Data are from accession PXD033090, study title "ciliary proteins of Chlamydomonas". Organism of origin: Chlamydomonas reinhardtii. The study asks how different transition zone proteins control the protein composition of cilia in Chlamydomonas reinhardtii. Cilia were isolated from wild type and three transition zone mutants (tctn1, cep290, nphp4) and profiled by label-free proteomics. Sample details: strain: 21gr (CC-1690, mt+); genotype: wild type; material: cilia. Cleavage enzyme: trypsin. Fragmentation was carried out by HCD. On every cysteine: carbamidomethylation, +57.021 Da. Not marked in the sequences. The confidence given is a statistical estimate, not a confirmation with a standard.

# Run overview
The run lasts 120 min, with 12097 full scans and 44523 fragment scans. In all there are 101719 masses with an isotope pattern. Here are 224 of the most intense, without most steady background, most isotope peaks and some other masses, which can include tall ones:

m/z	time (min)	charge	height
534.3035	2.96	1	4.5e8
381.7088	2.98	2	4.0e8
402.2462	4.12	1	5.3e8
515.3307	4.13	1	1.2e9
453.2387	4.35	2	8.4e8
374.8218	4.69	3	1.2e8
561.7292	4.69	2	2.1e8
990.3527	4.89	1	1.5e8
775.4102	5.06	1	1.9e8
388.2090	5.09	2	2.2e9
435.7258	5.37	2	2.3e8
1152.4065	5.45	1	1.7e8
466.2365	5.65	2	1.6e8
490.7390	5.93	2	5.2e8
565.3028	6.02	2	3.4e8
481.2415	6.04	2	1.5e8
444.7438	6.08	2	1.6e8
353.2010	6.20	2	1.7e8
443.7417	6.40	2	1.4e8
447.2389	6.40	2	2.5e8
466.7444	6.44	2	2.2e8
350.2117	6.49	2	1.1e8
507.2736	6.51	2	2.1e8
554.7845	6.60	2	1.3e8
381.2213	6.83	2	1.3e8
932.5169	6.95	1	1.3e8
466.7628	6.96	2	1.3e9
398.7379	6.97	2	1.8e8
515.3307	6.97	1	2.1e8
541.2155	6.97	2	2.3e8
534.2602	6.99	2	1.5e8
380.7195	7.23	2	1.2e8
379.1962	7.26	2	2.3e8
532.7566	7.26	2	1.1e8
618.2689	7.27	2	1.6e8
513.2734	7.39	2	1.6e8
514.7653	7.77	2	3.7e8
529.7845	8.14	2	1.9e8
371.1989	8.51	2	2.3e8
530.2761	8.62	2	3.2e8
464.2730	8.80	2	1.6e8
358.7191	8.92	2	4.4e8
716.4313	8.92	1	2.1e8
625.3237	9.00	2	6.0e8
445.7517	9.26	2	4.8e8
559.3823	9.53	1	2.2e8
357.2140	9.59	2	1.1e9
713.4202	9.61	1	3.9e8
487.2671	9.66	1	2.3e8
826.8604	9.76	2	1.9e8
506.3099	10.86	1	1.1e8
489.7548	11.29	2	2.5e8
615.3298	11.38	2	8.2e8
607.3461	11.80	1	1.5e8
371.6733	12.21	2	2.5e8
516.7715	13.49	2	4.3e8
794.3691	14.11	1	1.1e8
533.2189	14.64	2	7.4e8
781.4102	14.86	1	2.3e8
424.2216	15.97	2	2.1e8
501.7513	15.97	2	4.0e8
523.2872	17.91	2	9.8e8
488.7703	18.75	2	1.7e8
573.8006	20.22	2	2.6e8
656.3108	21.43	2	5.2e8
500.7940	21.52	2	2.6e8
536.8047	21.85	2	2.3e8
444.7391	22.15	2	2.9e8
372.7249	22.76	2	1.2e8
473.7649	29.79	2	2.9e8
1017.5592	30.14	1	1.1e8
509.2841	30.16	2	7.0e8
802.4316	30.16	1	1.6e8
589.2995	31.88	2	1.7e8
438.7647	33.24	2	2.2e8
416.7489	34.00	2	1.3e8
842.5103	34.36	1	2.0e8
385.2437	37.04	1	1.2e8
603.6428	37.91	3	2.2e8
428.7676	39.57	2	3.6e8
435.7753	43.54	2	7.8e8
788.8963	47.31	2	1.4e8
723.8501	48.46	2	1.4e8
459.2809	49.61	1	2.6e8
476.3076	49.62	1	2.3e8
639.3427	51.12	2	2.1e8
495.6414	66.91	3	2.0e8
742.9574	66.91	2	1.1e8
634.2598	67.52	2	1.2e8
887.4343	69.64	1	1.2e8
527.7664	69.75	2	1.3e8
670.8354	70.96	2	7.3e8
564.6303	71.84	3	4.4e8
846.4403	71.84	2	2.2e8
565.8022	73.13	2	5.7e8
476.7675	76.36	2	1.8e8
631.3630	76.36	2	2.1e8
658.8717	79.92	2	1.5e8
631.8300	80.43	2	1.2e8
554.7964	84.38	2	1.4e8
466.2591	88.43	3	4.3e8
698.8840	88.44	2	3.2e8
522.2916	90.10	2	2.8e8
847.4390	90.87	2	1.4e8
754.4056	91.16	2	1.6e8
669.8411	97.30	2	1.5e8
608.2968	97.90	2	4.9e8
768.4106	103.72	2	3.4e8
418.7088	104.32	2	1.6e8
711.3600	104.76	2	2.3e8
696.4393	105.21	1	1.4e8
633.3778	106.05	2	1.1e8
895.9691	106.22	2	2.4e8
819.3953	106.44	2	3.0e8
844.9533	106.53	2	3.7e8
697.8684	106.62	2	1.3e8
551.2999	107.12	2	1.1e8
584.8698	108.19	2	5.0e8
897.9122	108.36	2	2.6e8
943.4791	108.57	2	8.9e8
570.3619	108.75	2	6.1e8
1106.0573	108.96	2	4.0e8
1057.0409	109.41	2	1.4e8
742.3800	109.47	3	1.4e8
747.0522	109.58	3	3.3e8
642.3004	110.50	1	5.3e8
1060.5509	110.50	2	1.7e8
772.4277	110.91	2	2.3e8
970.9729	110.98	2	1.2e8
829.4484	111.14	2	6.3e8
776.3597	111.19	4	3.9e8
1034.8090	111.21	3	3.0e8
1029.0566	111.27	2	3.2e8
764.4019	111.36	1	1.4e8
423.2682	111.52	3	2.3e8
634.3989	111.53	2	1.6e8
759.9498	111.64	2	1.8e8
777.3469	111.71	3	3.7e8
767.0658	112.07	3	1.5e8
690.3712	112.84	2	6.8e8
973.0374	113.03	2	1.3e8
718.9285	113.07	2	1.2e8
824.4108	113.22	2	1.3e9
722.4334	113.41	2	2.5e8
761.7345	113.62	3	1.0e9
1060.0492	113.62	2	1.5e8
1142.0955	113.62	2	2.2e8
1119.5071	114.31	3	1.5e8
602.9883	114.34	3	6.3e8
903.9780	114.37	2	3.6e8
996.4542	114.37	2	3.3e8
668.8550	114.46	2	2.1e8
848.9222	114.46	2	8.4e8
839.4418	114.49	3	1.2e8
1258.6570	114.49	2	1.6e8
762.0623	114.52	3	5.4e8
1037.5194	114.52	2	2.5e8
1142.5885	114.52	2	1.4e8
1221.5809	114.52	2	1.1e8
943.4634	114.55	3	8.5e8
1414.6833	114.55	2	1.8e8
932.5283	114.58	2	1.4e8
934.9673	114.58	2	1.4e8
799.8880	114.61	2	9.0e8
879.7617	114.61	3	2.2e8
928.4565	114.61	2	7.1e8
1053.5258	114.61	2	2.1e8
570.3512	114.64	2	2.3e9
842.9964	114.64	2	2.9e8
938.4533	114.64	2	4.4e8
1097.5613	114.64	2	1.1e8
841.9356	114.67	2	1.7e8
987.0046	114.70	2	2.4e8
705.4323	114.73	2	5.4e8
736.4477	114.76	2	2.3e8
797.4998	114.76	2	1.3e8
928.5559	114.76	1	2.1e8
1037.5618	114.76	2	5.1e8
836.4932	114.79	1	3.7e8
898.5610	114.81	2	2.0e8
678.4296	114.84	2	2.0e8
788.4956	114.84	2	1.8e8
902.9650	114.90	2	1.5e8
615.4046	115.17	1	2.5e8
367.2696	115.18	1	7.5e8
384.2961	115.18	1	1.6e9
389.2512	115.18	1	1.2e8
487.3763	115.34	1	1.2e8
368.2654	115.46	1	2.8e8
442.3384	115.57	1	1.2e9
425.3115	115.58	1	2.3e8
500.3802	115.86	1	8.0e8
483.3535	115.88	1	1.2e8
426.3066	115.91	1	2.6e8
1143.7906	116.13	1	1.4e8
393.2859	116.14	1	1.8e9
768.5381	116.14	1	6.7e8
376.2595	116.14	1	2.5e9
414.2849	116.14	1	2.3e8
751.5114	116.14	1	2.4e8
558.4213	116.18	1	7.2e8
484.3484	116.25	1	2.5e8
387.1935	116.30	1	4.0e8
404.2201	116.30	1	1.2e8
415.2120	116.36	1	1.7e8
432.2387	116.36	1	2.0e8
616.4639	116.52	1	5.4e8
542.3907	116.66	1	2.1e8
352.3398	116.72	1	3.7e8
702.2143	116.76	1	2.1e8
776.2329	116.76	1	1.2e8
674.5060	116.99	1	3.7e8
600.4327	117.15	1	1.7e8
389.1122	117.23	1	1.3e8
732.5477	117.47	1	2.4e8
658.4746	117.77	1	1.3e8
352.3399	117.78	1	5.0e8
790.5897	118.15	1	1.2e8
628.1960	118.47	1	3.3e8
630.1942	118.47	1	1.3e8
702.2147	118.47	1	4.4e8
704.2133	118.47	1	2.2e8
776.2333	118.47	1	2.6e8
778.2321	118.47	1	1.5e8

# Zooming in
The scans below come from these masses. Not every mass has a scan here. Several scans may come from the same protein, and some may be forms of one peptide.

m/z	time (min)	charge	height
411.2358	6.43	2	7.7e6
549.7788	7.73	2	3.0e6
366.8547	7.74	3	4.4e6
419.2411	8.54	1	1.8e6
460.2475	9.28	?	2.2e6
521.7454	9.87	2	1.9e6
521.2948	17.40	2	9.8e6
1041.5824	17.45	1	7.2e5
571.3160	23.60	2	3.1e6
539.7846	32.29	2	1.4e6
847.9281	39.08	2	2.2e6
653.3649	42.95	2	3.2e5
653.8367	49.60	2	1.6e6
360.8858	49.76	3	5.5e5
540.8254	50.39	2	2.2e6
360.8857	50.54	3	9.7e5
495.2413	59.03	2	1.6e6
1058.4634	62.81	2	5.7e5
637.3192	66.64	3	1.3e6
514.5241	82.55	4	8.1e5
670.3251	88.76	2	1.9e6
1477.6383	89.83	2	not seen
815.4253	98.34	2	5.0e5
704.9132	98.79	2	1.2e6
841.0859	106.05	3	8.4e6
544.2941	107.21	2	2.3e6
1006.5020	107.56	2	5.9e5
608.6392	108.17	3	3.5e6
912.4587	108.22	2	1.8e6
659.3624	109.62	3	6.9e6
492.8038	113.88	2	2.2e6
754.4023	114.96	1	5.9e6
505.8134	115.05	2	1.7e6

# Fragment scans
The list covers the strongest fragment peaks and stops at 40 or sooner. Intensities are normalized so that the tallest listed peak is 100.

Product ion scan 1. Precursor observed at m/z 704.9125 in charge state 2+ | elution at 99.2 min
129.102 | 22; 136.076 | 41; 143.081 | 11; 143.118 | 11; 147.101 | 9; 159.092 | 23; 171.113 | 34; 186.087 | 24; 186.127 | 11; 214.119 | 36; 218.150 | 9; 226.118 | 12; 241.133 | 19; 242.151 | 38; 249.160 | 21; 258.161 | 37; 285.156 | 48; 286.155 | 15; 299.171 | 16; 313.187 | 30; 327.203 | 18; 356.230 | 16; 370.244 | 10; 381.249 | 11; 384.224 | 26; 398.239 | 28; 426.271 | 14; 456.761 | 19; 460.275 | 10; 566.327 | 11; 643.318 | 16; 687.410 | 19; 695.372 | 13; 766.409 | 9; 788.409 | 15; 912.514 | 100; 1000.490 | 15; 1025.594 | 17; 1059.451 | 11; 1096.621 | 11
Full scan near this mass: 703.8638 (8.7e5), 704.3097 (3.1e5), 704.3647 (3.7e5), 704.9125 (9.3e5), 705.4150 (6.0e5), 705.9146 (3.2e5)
Fragment matches: y1-H2O+ 129.102; a2+ 143.118; b2+ 171.113; internal AAA 214.119; y2+ 218.150; b3+ 242.151; internal AAAA 285.156; b4+ 313.187; internal AAAL 327.203; a5+ 356.230; b5+ 384.224; y9++ 456.761; y4+ 460.275; internal PQGGLL 566.327; y7+ 687.410; y9+ 912.514; y10+ 1025.594
Proposed peptide: VAAAALPQGGLLEAK [99%]

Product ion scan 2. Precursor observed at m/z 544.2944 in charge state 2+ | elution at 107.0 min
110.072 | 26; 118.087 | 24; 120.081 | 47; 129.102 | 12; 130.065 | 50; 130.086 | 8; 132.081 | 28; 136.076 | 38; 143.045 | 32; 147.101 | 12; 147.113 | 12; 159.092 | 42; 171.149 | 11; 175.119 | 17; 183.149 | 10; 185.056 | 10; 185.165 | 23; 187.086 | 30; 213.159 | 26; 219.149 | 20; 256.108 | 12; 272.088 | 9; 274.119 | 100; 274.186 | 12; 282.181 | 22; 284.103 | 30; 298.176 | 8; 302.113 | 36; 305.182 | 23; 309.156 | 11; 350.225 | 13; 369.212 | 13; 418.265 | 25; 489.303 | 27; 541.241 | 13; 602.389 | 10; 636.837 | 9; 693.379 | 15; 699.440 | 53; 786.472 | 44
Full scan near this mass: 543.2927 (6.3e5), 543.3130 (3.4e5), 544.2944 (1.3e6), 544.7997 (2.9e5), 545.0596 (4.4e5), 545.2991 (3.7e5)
Fragment matches: y1-H2O+ 129.102; y1-NH3+ 130.086; y1+ 147.113; imm. W 159.092; a2+ 274.119; internal PLA 282.181; b2-H2O+ 284.103; internal SPL 298.176; b2+ 302.113; y3+ 305.182; y7++ 350.225; internal SPLA 369.212; y4+ 418.265; y5+ 489.303; y6+ 602.389; y7+ 699.440; y8+ 786.472
Proposed peptide: DWSPLALGTK [99%]

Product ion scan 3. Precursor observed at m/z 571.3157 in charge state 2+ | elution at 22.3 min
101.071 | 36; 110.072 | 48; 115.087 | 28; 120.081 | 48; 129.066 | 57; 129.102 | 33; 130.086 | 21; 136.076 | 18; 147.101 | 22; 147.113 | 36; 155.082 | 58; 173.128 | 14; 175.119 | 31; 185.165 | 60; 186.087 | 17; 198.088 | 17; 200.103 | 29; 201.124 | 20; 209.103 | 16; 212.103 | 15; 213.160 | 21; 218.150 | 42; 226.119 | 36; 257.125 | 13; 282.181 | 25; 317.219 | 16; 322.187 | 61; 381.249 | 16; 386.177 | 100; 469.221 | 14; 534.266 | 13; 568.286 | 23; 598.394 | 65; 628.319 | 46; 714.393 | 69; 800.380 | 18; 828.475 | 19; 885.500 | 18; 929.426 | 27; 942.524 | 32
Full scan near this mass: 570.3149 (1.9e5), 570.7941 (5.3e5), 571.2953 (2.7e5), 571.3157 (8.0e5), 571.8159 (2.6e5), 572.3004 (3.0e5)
Fragment matches: a2+ 101.071; b2+ 129.066; y1-H2O+ 129.102; y1-NH3+ 130.086; y1+ 147.113; internal GAG 186.087; b3+ 200.103; y2-NH3+ 201.124; y2+ 218.150; b4+ 257.125; internal PLA 282.181; y3+ 317.219; internal PLAV 381.249; y6+ 598.394; y8+ 828.475; y9+ 885.500; y10+ 942.524
Proposed peptide: AGAGGTEPLAVAK [99%]

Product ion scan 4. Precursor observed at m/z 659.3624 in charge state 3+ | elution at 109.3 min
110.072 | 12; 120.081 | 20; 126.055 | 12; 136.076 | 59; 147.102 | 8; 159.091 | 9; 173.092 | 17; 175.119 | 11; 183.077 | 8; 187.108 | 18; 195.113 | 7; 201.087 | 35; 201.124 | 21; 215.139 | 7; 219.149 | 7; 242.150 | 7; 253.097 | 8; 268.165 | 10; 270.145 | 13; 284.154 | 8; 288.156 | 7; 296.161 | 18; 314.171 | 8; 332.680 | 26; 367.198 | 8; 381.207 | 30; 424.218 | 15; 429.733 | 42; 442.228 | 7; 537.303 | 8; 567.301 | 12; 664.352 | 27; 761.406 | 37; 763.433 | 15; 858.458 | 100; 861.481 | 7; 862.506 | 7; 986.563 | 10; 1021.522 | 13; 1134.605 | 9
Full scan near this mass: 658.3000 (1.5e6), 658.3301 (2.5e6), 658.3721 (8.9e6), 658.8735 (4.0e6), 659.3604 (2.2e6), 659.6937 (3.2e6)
Fragment matches: imm. H 110.072; imm. Y 136.076; a2+ 173.092; y1+ 175.119; b2-H2O+ 183.077; internal PP 195.113; b2+ 201.087; internal IS 201.124; internal IAG 242.150; internal STV-H2O 270.145; y5++ 284.154; internal STV 288.156; b3-H2O+ 296.161; b3+ 314.171; y6++ 332.680; b4-H2O+ 367.198; y7++ 381.207; b5-H2O+ 424.218; y8++ 429.733; b5+ 442.228; b6-H2O+ 537.303; y5+ 567.301; y6+ 664.352; y7+ 761.406; y8+ 858.458; y9+ 1021.522; y10+ 1134.605
Proposed peptide: EAIAGISTVLYPPPPHTGR [99%]

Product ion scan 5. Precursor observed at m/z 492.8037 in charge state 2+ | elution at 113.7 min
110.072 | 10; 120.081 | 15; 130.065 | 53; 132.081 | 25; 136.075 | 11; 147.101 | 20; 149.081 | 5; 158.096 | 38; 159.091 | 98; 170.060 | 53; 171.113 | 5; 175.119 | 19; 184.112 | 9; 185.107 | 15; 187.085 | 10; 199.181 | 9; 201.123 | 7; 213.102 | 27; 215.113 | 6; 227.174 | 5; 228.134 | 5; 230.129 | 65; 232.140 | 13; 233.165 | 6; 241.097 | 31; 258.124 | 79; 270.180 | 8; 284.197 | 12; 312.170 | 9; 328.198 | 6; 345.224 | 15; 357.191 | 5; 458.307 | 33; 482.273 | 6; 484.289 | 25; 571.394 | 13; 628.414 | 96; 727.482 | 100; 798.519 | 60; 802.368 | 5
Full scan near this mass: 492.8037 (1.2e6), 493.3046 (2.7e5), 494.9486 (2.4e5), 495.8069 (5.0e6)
Fragment matches: imm. W 159.091; internal AV 171.113; y1+ 175.119; internal LL-CO 199.181; y2-NH3+ 215.113; internal LL 227.174; internal AVG 228.134; a2+ 230.129; y2+ 232.140; b2+ 258.124; internal VGL 270.180; internal GLL 284.197; y3-NH3+ 328.198; y3+ 345.224; b3+ 357.191; y4+ 458.307; p-NH3++ 484.289; y5+ 571.394; y6+ 628.414; y7+ 727.482; y8+ 798.519
Proposed peptide: WAVGLLIGR [99%]

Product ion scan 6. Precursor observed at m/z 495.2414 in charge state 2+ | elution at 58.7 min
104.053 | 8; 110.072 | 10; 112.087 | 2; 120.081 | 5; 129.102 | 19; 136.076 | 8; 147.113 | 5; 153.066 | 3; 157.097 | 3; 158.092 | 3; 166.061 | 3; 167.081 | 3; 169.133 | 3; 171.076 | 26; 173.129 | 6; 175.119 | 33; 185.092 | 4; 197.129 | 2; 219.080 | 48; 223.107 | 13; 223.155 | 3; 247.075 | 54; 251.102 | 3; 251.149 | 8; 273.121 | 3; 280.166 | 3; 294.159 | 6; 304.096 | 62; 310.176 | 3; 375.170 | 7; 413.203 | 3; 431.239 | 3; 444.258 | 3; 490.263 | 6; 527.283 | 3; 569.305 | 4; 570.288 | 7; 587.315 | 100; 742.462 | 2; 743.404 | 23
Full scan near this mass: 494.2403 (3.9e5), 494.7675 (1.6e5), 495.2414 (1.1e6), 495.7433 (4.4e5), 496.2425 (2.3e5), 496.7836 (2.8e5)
Fragment matches: imm. M 104.053; imm. R-NH3 112.087; internal GV-CO 129.102; internal GV 157.097; y1-NH3+ 158.092; internal PS-H2O 167.081; internal VP-CO 169.133; y1+ 175.119; internal PS 185.092; internal VP 197.129; a2+ 219.080; b2+ 247.075; y2-NH3+ 273.121; y5++ 294.159; b3+ 304.096; internal PSLD 413.203; y4+ 490.263; y5-H2O+ 569.305; y5-NH3+ 570.288; y5+ 587.315; y7+ 743.404
Proposed peptide: DMGVPSLDR [99%]

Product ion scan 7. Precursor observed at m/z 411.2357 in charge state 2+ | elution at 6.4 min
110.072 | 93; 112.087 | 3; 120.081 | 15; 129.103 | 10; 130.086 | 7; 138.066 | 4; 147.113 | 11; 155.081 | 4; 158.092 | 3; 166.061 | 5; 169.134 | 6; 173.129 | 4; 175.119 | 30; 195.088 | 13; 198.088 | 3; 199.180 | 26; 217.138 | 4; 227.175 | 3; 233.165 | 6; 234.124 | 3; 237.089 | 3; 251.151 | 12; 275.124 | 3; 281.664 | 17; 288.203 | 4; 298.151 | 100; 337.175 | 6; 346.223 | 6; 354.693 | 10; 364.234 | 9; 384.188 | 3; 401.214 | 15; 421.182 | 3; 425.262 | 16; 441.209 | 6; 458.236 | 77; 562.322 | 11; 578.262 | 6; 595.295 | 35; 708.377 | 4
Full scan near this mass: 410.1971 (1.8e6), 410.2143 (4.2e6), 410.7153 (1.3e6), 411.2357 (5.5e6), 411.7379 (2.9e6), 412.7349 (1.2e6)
Fragment matches: imm. H 110.072; imm. R-NH3 112.087; internal GP 155.081; y1-NH3+ 158.092; y1+ 175.119; internal HG 195.088; a2+ 199.180; b2+ 227.175; internal LH 251.151; y5++ 298.151; b3-H2O+ 346.223; y6++ 354.693; b3+ 364.234; y3-NH3+ 384.188; y3+ 401.214; internal HGPE 421.182; y4-NH3+ 441.209; y4+ 458.236; y5-NH3+ 578.262; y5+ 595.295; y6+ 708.377
Proposed peptide: LLHGPER [99%]

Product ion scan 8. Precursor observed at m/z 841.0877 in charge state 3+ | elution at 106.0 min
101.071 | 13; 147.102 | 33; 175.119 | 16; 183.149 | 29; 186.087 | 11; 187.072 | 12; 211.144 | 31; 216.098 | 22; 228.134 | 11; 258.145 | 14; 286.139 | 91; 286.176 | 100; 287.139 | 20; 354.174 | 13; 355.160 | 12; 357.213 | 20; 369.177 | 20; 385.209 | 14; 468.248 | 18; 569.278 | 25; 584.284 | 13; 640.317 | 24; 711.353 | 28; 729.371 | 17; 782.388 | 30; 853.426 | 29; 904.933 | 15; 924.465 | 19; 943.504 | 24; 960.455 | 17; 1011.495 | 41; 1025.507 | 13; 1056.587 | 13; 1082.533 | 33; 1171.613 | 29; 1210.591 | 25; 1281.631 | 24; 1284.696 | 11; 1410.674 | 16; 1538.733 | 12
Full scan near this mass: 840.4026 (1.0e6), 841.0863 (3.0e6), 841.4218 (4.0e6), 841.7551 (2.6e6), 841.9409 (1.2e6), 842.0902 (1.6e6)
Fragment matches: imm. Q 101.071; y1+ 175.119; internal QG 186.087; b2+ 187.072; internal VQ 228.134; a3+ 258.145; b3+ 286.139; internal VVS 286.176; a4+ 357.213; b4+ 385.209; y5+ 569.278; y6+ 640.317; y7+ 711.353; y8+ 782.388; y9+ 853.426; y19++ 904.933; y10+ 924.465; y20-NH3++ 960.455; y11+ 1011.495; y21++ 1025.507; y12+ 1082.533; y13+ 1210.591; y14+ 1281.631; y15+ 1410.674; y16+ 1538.733
Proposed peptide: ADVVSLQGNVQEAQASAAAAAGHAER [99%]

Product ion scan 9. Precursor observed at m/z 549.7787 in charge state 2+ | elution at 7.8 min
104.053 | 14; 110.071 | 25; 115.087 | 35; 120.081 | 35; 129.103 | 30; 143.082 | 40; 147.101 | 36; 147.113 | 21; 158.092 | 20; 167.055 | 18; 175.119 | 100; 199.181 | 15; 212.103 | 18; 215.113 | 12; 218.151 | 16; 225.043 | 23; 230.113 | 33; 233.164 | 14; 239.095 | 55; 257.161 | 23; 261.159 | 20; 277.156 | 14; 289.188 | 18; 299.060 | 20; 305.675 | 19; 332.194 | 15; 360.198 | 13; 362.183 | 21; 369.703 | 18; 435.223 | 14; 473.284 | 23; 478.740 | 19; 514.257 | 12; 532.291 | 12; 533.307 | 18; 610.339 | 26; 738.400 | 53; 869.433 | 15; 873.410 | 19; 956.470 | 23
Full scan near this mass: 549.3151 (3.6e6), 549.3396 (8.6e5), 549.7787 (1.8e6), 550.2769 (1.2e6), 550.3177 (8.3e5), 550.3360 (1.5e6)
Fragment matches: imm. M 104.053; imm. H 110.071; a2+ 115.087; b2+ 143.082; y1-NH3+ 158.092; y1+ 175.119; b3-H2O+ 212.103; b3+ 230.113; y5++ 305.675; y3+ 360.198; y7++ 369.703; y8++ 435.223; y4+ 473.284; y9++ 478.740; y10++ 514.257; y5+ 610.339; y7+ 738.400; y8+ 869.433; y9+ 956.470
Proposed peptide: AASMGAHLNAR [99%]

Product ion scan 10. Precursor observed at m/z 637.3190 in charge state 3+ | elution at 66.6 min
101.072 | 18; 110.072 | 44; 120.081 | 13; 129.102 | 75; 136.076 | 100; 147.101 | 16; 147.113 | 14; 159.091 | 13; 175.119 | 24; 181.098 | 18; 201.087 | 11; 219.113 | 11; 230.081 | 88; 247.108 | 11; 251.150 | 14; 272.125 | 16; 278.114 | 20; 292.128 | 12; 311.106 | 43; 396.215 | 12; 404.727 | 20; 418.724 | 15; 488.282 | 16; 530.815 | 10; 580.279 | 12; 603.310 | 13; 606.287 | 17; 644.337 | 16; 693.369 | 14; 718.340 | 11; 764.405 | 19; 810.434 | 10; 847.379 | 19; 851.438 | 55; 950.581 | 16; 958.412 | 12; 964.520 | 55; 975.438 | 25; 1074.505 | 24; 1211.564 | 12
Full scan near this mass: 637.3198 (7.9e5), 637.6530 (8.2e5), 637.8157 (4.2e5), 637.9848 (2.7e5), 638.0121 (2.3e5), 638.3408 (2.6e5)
Fragment matches: imm. Q 101.072; imm. H 110.072; imm. W 159.091; y1+ 175.119; internal AEA 272.125; b7++ 418.724; y4+ 488.282; y5+ 603.310; y10++ 606.287; y6+ 718.340; y7+ 847.379; y8-NH3+ 958.412; y8+ 975.438; y9+ 1074.505; y10+ 1211.564
Proposed peptide: KAEALWHVQEDDEALR [99%]
Another precursor seems to contribute: YM(+15.99)ISAIQYGGR, 2+, precursor 637.82. Ions: b2+ 311.106; y6+ 693.369; y7+ 764.405; y8+ 851.438; y9+ 964.520

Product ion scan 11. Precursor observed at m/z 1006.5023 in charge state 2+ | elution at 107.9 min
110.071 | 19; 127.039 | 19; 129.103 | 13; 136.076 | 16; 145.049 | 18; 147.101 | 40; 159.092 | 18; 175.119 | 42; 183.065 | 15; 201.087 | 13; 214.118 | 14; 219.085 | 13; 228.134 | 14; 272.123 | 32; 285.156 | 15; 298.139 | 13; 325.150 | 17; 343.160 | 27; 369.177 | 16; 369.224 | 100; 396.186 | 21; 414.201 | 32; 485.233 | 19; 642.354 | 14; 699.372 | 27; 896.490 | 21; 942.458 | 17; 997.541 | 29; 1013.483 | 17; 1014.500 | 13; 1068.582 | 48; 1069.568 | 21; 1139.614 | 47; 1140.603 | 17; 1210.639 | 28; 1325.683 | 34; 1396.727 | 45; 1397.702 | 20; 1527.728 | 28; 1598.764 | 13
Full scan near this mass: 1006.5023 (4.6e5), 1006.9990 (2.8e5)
Fragment matches: y1+ 175.119; b2+ 201.087; internal AAA 214.118; internal GGI 228.134; b3+ 272.123; internal AAAA 285.156; b4-H2O+ 325.150; b4+ 343.160; y3+ 369.224; b5-H2O+ 396.186; b5+ 414.201; b6+ 485.233; y10+ 896.490; y11+ 997.541; y12+ 1068.582; y13+ 1139.614; y14+ 1210.639; y15+ 1325.683; y16+ 1396.727; y18+ 1598.764
Proposed peptide: AEAAAAMADAAATSAAAGGIPPR [99%]

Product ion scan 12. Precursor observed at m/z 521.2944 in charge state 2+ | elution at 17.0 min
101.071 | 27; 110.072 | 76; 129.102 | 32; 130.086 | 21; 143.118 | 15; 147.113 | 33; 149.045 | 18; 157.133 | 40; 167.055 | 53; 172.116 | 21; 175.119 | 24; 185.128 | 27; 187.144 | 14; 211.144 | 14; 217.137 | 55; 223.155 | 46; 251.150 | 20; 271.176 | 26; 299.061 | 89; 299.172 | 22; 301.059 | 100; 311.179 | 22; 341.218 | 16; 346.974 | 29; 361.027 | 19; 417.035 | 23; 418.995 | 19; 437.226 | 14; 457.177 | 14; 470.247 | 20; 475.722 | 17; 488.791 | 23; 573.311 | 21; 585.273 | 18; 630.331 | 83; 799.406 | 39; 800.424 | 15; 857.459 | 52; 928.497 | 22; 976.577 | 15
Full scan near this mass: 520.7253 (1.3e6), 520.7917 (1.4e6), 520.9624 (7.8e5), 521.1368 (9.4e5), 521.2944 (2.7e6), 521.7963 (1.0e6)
Fragment matches: a2+ 157.133; y1+ 175.119; b2+ 185.128; a4+ 271.176; b4+ 299.172; y7+ 573.311; y8+ 630.331; y11+ 857.459; y12+ 928.497
Proposed peptide: IAGGLGGAAGAAR [99%]

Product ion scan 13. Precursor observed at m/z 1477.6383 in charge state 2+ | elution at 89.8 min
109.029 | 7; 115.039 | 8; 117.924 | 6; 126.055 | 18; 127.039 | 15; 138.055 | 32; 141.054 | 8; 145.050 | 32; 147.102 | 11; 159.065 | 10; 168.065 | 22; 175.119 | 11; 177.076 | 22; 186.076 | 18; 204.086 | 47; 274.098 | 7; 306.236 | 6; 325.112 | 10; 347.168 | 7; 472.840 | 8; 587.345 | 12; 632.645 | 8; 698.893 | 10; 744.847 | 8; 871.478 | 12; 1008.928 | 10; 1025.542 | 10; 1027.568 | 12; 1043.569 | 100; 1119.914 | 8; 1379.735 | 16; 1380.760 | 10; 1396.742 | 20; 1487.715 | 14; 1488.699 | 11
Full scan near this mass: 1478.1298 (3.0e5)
Fragment matches: -
Proposed peptide: unknown

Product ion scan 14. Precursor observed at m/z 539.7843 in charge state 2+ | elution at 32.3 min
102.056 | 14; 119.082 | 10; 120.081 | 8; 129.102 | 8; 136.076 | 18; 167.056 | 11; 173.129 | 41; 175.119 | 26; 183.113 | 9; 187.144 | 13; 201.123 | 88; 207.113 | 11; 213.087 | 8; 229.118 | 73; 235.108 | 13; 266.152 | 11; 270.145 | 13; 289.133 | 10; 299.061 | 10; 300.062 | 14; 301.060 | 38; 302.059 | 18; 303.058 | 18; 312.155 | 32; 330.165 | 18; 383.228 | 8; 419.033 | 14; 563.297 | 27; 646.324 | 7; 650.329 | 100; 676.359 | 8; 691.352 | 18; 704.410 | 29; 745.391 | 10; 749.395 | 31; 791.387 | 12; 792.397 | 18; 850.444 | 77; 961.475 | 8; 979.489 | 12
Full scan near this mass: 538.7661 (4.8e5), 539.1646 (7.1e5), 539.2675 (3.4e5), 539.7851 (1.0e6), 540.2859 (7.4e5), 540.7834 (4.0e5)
Fragment matches: imm. E 102.056; y1+ 175.119; a2+ 201.123; b2+ 229.118; y2-NH3+ 289.133; b3-H2O+ 312.155; b3+ 330.165; y5+ 563.297; y6+ 650.329; y7+ 749.395; y8+ 850.444; y9-H2O+ 961.475; y9+ 979.489
Proposed peptide: VETVSGSIMR [99%]

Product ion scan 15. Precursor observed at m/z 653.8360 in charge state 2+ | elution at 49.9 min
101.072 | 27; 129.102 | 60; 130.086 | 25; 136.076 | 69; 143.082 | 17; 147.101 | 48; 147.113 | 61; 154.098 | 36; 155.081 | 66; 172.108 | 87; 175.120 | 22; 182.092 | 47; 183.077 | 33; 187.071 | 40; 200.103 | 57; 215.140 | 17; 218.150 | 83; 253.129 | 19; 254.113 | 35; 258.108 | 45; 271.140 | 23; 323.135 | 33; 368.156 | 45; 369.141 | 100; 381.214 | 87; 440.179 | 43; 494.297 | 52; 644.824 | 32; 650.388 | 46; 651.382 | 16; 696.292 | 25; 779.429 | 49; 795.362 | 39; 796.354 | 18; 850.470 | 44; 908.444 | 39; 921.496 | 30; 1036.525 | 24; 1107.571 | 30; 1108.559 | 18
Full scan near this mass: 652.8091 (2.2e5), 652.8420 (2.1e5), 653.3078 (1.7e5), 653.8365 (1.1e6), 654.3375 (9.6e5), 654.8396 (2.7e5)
Fragment matches: a1+ 101.072; y1-H2O+ 129.102; y1-NH3+ 130.086; imm. Y 136.076; internal AA 143.082; y1+ 147.113; a2+ 172.108; b2-H2O+ 182.092; b2-NH3+ 183.077; internal AD 187.071; b2+ 200.103; y2+ 218.150; b3-H2O+ 253.129; b3-NH3+ 254.113; internal AAD 258.108; b3+ 271.140; b4-H2O+ 368.156; b4-NH3+ 369.141; y3+ 381.214; b5-NH3+ 440.179; y4+ 494.297; p-H2O++ 644.824; y6+ 650.388; b8-H2O+ 696.292; y7+ 779.429; b9-H2O+ 795.362; b9-NH3+ 796.354; y8+ 850.470; b10-H2O+ 908.444; y9+ 921.496; y10+ 1036.525; y11+ 1107.571
Proposed peptide: QAADAAEGVLYAK [99%]

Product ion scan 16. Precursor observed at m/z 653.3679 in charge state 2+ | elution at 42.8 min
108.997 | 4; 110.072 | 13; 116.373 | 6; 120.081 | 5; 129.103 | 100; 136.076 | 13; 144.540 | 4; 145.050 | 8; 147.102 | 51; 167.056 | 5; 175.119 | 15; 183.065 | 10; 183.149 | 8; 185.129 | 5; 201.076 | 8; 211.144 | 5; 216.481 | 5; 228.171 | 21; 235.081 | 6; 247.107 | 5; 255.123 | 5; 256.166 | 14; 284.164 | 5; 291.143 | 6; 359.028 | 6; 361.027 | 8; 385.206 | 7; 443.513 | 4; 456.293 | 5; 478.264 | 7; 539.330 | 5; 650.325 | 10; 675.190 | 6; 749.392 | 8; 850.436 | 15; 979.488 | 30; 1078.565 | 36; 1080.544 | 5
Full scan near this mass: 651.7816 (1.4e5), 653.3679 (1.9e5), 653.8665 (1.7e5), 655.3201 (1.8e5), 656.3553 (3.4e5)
Compared with scan 14, this peptide measures about 227.17 Da heavier. The peaks in common include scan 14's y1+, y6+, y7+, y8+ and y9+.
Fragment matches: y1+ 175.119; b2-NH3+ 211.144; b2+ 228.171; y6+ 650.325; y7+ 749.392; y8+ 850.436; y9+ 979.488; y10+ 1078.565
Proposed peptide: VKVETVSGSIMR [95%]

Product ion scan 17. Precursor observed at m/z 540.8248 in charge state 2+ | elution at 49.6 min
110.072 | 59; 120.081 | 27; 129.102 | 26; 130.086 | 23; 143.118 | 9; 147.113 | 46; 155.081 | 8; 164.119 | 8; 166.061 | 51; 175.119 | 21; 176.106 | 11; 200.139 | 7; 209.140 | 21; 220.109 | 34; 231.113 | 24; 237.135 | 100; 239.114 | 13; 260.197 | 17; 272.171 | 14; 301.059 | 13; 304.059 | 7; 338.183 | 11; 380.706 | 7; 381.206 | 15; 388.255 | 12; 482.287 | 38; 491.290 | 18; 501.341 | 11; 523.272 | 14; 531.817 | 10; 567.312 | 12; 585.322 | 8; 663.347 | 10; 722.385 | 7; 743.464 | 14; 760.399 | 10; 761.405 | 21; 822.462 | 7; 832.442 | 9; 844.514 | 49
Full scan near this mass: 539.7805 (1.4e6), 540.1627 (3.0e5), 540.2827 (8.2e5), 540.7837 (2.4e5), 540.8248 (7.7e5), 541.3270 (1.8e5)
Fragment matches: imm. H 110.072; y1-H2O+ 129.102; y1-NH3+ 130.086; y1+ 147.113; a2+ 209.140; b2+ 237.135; internal HT 239.114; y2+ 260.197; b3+ 338.183; y4+ 388.255; y9-H2O++ 482.287; y9++ 491.290; y5+ 501.341; p-H2O++ 531.817; y7+ 743.464; y8+ 844.514
Proposed peptide: VHTLELGAIK [99%]

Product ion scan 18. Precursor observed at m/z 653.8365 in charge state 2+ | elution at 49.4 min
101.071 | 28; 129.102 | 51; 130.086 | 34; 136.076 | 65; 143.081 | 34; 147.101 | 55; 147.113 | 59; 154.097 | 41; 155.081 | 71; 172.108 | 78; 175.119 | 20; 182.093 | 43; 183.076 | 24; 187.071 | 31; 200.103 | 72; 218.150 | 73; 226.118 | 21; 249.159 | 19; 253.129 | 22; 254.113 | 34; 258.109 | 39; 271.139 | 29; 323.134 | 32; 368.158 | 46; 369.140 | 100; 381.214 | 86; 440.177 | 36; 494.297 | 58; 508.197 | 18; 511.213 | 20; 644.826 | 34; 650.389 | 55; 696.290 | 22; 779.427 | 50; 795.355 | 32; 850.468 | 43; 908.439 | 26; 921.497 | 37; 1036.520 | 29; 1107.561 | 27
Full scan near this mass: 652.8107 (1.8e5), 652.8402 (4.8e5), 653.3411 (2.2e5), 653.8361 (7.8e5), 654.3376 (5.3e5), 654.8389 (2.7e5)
The same precursor as scan 15. Shared peaks include that scan's y3+, y4+, y6+, y7+, y8+, y9+, y10+ and y11+.
Fragment matches: a1+ 101.071; y1-H2O+ 129.102; y1-NH3+ 130.086; imm. Y 136.076; internal AA 143.081; y1+ 147.113; a2+ 172.108; b2-H2O+ 182.093; b2-NH3+ 183.076; internal AD 187.071; b2+ 200.103; y2+ 218.150; b3-H2O+ 253.129; b3-NH3+ 254.113; internal AAD 258.109; b3+ 271.139; b4-H2O+ 368.158; b4-NH3+ 369.140; y3+ 381.214; b5-NH3+ 440.177; y4+ 494.297; b6-NH3+ 511.213; p-H2O++ 644.826; y6+ 650.389; b8-H2O+ 696.290; y7+ 779.427; b9-H2O+ 795.355; y8+ 850.468; b10-H2O+ 908.439; y9+ 921.497; y10+ 1036.520; y11+ 1107.561
Proposed peptide: QAADAAEGVLYAK [99%]

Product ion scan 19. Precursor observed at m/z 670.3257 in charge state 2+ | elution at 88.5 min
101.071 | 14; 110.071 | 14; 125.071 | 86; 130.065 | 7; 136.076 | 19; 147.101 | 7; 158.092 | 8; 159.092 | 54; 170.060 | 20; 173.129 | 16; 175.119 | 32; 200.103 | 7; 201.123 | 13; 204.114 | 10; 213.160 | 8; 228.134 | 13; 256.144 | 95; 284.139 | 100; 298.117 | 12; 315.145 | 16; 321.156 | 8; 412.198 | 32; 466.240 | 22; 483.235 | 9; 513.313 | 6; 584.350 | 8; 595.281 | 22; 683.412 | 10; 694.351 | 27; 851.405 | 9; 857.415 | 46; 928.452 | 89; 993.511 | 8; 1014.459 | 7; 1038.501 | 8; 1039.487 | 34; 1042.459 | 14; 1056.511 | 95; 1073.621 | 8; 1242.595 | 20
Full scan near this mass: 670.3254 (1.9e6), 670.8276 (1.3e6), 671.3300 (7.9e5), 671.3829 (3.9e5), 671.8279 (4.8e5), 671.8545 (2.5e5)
Fragment matches: imm. Q 101.071; imm. Y 136.076; y1-NH3+ 158.092; imm. W 159.092; y1+ 175.119; internal QA 200.103; a2+ 256.144; b2+ 284.139; internal WQ 315.145; y2-NH3+ 321.156; b3+ 412.198; y3+ 466.240; b4+ 483.235; y4+ 595.281; y5+ 694.351; y6+ 857.415; y7+ 928.452; y8-H2O+ 1038.501; y8-NH3+ 1039.487; y8+ 1056.511; y9+ 1242.595
Proposed peptide: PWQAYVEQYR [99%]

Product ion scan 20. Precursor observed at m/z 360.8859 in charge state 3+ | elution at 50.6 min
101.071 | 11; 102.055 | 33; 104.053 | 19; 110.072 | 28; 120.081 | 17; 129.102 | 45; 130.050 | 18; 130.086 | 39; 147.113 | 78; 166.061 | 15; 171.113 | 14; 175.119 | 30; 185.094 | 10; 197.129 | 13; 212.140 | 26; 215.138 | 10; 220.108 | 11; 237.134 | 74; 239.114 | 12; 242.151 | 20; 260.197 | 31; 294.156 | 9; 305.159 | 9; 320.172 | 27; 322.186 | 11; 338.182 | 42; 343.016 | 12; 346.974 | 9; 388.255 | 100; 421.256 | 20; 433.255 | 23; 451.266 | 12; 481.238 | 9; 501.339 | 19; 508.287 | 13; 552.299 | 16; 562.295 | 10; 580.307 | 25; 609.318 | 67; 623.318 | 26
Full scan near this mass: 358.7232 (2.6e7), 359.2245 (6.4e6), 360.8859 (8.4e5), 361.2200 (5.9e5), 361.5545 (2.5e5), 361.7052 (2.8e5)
The same neutral mass as scan 17, in a different charge state. The peaks in common include that scan's b2+, b3+, y1+, y2+, y4+ and y5+.
Fragment matches: imm. E 102.055; imm. H 110.072; y1-H2O+ 129.102; y1-NH3+ 130.086; y1+ 147.113; internal LG 171.113; internal TL-H2O 197.129; internal TL 215.138; b2+ 237.134; internal HT 239.114; internal LGA 242.151; y2+ 260.197; b3-H2O+ 320.172; b3+ 338.182; y4+ 388.255; b4-H2O+ 433.255; b4+ 451.266; internal HTLE 481.238; y5+ 501.339; b5-H2O+ 562.295; b5+ 580.307
Proposed peptide: VHTLELGAIK [99%]

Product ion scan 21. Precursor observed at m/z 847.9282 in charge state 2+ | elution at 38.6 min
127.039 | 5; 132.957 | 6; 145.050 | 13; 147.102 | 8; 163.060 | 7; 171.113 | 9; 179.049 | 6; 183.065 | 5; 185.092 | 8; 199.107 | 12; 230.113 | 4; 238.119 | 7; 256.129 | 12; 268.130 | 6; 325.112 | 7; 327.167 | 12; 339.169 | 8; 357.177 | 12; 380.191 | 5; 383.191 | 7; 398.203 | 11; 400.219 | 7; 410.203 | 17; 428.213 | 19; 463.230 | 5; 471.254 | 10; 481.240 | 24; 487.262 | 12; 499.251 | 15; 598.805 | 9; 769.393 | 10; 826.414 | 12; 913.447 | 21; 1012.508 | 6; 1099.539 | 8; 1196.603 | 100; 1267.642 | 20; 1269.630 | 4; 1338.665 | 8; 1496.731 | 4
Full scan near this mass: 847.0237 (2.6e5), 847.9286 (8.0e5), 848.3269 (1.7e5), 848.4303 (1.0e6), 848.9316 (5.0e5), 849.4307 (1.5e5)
Fragment matches: a2+ 171.113; internal PS 185.092; b2+ 199.107; internal SAA 230.113; internal PSA-H2O 238.119; internal PSA 256.129; b3-H2O+ 268.130; internal PSAA 327.167; b4-H2O+ 339.169; b4+ 357.177; internal PGGAP 380.191; internal PSAAA 398.203; a5+ 400.219; b5-H2O+ 410.203; b5+ 428.213; a6+ 471.254; b6-H2O+ 481.240; y5+ 487.262; b6+ 499.251; y14++ 598.805; y9+ 769.393; y10+ 826.414; y11+ 913.447; y12+ 1012.508; y13+ 1099.539; y14+ 1196.603; y15+ 1267.642; y16+ 1338.665; y18+ 1496.731
Proposed peptide: TPSAAAPSVSGPGGAPSAGR [99%]

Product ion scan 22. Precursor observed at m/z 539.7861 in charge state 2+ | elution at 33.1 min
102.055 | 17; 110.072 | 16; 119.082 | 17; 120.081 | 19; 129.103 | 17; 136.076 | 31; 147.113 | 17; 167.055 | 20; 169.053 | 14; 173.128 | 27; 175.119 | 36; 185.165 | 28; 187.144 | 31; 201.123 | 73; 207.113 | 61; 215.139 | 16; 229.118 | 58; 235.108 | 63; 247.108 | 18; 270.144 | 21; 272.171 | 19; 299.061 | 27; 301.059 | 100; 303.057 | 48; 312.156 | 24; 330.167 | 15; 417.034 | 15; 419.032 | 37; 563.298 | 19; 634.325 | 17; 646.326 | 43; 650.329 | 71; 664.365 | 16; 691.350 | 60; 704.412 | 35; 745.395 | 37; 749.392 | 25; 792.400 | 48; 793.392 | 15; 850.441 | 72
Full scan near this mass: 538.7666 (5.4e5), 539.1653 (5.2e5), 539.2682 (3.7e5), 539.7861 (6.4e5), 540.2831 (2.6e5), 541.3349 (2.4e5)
The same precursor as scan 14. Shared peaks include scan 14's b2+, b3+, y1+, y5+, y6+, y7+ and y8+.
Fragment matches: imm. E 102.055; y1+ 175.119; a2+ 201.123; b2+ 229.118; b3-H2O+ 312.156; b3+ 330.167; y5+ 563.298; y6+ 650.329; y7+ 749.392; y8+ 850.441
Proposed peptide: VETVSGSIMR [90%]

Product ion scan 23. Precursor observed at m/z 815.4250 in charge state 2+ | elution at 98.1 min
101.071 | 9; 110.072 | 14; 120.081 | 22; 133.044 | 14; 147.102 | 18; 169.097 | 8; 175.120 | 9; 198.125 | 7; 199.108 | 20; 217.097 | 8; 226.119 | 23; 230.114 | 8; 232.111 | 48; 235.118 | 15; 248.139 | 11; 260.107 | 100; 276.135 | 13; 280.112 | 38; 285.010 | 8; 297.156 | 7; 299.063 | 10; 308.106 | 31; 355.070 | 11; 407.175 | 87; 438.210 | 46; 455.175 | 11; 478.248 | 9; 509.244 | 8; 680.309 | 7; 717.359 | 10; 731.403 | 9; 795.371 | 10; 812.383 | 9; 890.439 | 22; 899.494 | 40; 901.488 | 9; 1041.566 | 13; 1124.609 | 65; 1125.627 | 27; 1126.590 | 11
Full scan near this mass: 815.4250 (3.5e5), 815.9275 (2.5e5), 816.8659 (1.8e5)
Fragment matches: imm. Q 101.071; imm. F 120.081; a1+ 133.044; internal PA 169.097; internal PQ-CO 198.125; internal PQ 226.119; a2+ 232.111; b2+ 260.107; internal QPA 297.156; b3+ 407.175; y9+ 731.403; y11+ 899.494; y13+ 1124.609
Proposed peptide: CVFVPQPAGAGSLAAGK [80%]; or another sequence or form [20%]

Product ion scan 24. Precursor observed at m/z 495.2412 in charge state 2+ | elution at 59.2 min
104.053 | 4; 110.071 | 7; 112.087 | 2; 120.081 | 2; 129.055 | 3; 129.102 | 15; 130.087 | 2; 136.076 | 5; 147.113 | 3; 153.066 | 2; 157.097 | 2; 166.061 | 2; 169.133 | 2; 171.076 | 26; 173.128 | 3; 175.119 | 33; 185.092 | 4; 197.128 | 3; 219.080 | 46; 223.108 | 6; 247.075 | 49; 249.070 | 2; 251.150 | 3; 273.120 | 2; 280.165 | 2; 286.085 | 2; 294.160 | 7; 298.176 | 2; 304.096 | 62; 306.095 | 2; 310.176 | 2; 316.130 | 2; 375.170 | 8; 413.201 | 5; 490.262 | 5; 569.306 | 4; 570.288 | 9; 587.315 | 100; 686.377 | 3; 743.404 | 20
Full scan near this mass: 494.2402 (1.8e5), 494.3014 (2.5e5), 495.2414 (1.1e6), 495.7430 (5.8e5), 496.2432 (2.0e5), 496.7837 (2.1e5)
The same precursor as scan 6. Recurring here: scan 6's b2+, b3+, y1+, y4+, y5+, y5++ and y7+.
Fragment matches: imm. M 104.053; imm. R-NH3 112.087; internal GV-CO 129.102; internal GV 157.097; internal VP-CO 169.133; y1+ 175.119; internal PS 185.092; internal VP 197.128; a2+ 219.080; b2+ 247.075; y2-NH3+ 273.120; internal PSL-H2O 280.165; b3-H2O+ 286.085; y5++ 294.160; internal PSL 298.176; b3+ 304.096; internal PSLD 413.201; y4+ 490.262; y5-H2O+ 569.306; y5-NH3+ 570.288; y5+ 587.315; y6+ 686.377; y7+ 743.404
Proposed peptide: DMGVPSLDR [99%]

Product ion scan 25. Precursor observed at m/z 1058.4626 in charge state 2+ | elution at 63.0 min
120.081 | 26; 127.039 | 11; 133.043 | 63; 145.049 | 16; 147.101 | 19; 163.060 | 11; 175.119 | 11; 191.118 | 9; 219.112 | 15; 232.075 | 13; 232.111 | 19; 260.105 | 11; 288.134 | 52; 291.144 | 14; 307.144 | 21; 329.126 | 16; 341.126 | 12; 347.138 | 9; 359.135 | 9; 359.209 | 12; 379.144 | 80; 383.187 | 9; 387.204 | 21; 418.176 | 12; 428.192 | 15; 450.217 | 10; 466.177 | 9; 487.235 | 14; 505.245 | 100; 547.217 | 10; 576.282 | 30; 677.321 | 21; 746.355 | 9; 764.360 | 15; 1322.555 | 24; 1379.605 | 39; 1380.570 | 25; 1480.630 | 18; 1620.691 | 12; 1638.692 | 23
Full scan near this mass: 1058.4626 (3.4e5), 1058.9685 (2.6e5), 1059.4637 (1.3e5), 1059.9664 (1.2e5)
Fragment matches: -
Proposed peptide: none found

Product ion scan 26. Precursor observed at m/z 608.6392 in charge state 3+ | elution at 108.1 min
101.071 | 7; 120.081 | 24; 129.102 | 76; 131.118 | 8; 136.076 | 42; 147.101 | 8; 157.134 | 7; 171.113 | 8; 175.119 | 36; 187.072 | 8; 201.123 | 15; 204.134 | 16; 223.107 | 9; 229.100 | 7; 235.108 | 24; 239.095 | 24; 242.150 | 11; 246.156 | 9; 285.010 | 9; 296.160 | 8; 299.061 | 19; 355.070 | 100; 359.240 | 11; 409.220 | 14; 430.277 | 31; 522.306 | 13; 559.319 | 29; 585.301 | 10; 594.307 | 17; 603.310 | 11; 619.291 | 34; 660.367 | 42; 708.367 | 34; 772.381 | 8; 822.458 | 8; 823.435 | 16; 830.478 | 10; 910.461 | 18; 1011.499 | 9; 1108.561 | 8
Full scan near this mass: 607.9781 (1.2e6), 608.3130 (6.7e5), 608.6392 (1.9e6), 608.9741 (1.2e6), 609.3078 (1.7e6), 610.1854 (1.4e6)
Fragment matches: imm. F 120.081; imm. Y 136.076; y1+ 175.119; internal PM 229.100; a2+ 235.108; y2+ 246.156; internal PPT 296.160; y3+ 359.240; y4+ 430.277; y5+ 559.319; y11-H2O++ 594.307; y11++ 603.310; b5+ 619.291; y6+ 660.367; y7+ 823.435; y8+ 910.461; y10+ 1108.561
Proposed peptide: DFKPMPPTSYTEALAR [99%]

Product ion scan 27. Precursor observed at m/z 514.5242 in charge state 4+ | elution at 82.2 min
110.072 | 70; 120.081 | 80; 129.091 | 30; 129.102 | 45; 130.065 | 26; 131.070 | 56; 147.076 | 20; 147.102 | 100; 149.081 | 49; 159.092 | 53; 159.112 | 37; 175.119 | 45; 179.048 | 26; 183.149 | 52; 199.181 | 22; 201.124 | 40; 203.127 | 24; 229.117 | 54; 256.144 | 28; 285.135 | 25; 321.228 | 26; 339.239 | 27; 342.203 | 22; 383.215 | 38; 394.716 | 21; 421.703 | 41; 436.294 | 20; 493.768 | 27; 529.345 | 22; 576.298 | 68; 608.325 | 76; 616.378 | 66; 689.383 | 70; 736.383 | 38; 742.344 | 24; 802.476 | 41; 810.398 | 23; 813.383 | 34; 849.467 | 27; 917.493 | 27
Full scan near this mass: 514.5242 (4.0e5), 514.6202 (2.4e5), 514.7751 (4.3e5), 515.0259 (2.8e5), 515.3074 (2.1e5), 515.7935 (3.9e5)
Fragment matches: imm. H 110.072; imm. F 120.081; imm. W 159.092; y1+ 175.119; y4++ 256.144; b3-H2O+ 321.228; b3+ 339.239; y3+ 383.215; b4+ 436.294; y8++ 493.768; y5+ 608.325; y6+ 736.383; y13++ 810.398; y7+ 849.467
Proposed peptide: KPLPWNDAFHIQPQHAR [99%]

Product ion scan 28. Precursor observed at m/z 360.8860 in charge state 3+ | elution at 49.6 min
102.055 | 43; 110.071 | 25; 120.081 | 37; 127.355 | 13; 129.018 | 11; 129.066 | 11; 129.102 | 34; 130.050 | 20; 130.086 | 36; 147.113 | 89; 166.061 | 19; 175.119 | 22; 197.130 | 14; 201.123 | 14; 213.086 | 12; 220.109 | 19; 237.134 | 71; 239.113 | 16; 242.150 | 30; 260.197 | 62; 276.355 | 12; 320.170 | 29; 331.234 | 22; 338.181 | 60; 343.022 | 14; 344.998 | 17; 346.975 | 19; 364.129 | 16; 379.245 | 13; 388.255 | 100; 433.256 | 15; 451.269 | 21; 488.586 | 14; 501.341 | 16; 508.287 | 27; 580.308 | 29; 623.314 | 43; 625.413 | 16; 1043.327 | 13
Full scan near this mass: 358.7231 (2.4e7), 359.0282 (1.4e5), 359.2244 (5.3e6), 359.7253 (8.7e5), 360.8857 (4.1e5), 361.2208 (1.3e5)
The same precursor as scan 20. Shared peaks include that scan's b2+, b3+, b4+, b5+, y1+, y2+, y4+ and y5+.
Fragment matches: imm. E 102.055; imm. H 110.071; internal GA 129.066; y1-H2O+ 129.102; y1-NH3+ 130.086; y1+ 147.113; b2+ 237.134; internal HT 239.113; internal LGA 242.150; y2+ 260.197; b3-H2O+ 320.170; y3+ 331.234; b3+ 338.181; y4+ 388.255; b4-H2O+ 433.256; b4+ 451.269; y5+ 501.341; b5+ 580.308
Proposed peptide: VHTLELGAIK [99%]

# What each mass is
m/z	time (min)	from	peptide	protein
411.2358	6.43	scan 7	LLHGPER	Tyrosine specific protein phosphatases domain-containing protein (A0A2K3DJD8)
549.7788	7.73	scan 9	AASMGAHLNAR	Uncharacterized protein (A0A2K3D829)
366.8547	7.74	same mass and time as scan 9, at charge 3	AASMGAHLNAR	Uncharacterized protein (A0A2K3D829)
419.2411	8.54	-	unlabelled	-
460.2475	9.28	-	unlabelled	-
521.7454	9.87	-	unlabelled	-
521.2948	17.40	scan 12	IAGGLGGAAGAAR	Tyrosine specific protein phosphatases domain-containing protein (A0A2K3DJD8)
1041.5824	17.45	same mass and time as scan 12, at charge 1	IAGGLGGAAGAAR	Tyrosine specific protein phosphatases domain-containing protein (A0A2K3DJD8)
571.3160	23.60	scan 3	AGAGGTEPLAVAK	Tyrosine specific protein phosphatases domain-containing protein (A0A2K3DJD8)
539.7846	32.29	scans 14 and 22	VETVSGSIMR	Uncharacterized protein (A0A2K3D829)
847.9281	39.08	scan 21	TPSAAAPSVSGPGGAPSAGR	Uncharacterized protein (A0A2K3D829)
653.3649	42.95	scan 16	VKVETVSGSIMR	Uncharacterized protein (A0A2K3D829)
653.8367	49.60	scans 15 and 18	QAADAAEGVLYAK	Uncharacterized protein (A0A2K3D829)
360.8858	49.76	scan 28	VHTLELGAIK	Uncharacterized protein (A0A2K3D829)
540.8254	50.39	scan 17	VHTLELGAIK	Uncharacterized protein (A0A2K3D829)
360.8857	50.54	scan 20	VHTLELGAIK	Uncharacterized protein (A0A2K3D829)
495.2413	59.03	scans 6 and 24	DMGVPSLDR	Tyrosine specific protein phosphatases domain-containing protein (A0A2K3DJD8)
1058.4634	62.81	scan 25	unlabelled	-
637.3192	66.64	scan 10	KAEALWHVQEDDEALR	Uncharacterized protein (A0A2K3D829)
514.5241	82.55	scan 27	KPLPWNDAFHIQPQHAR	Tyrosine specific protein phosphatases domain-containing protein (A0A2K3DJD8)
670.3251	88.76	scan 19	PWQAYVEQYR	Tyrosine specific protein phosphatases domain-containing protein (A0A2K3DJD8)
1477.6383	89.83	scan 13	unlabelled	-
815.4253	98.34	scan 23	CVFVPQPAGAGSLAAGK (uncertain)	Tyrosine specific protein phosphatases domain-containing protein (A0A2K3DJD8), if the peptide is right
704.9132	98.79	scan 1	VAAAALPQGGLLEAK	Tyrosine specific protein phosphatases domain-containing protein (A0A2K3DJD8)
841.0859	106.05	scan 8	ADVVSLQGNVQEAQASAAAAAGHAER	Uncharacterized protein (A0A2K3D829)
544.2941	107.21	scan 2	DWSPLALGTK	Uncharacterized protein (A0A2K3D829)
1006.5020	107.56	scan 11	AEAAAAMADAAATSAAAGGIPPR	Tyrosine specific protein phosphatases domain-containing protein (A0A2K3DJD8)
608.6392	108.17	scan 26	DFKPMPPTSYTEALAR	Tyrosine specific protein phosphatases domain-containing protein (A0A2K3DJD8)
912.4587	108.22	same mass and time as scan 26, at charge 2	DFKPMPPTSYTEALAR	Tyrosine specific protein phosphatases domain-containing protein (A0A2K3DJD8)
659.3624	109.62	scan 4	EAIAGISTVLYPPPPHTGR	Tyrosine specific protein phosphatases domain-containing protein (A0A2K3DJD8)
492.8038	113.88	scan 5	WAVGLLIGR	Tyrosine specific protein phosphatases domain-containing protein (A0A2K3DJD8)
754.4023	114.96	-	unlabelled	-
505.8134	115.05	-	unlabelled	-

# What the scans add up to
- Scans 1, 3, 4, 5, 6, 7, 11, 12, 19, 24, 26 and 27: 11 peptides of Tyrosine specific protein phosphatases domain-containing protein (CHLRE_07g325724v5, A0A2K3DJD8). These scans cover residues 75-84, 140-148, 296-310, 361-393, 397-403, 605-617, 662-670, 706-718, 779-801 and 837-855 of its 863 residues. Scan 23 may belong here too.
- Scans 2, 8, 9, 10, 14, 15, 16, 17, 18, 20, 21, 22 and 28: 9 peptides of Uncharacterized protein (CHLRE_11g467950v5, A0A2K3D829). These scans cover residues 162-181, 283-298, 306-344, 350-359, 391-400, 473-483 and 598-609 of its 737 residues.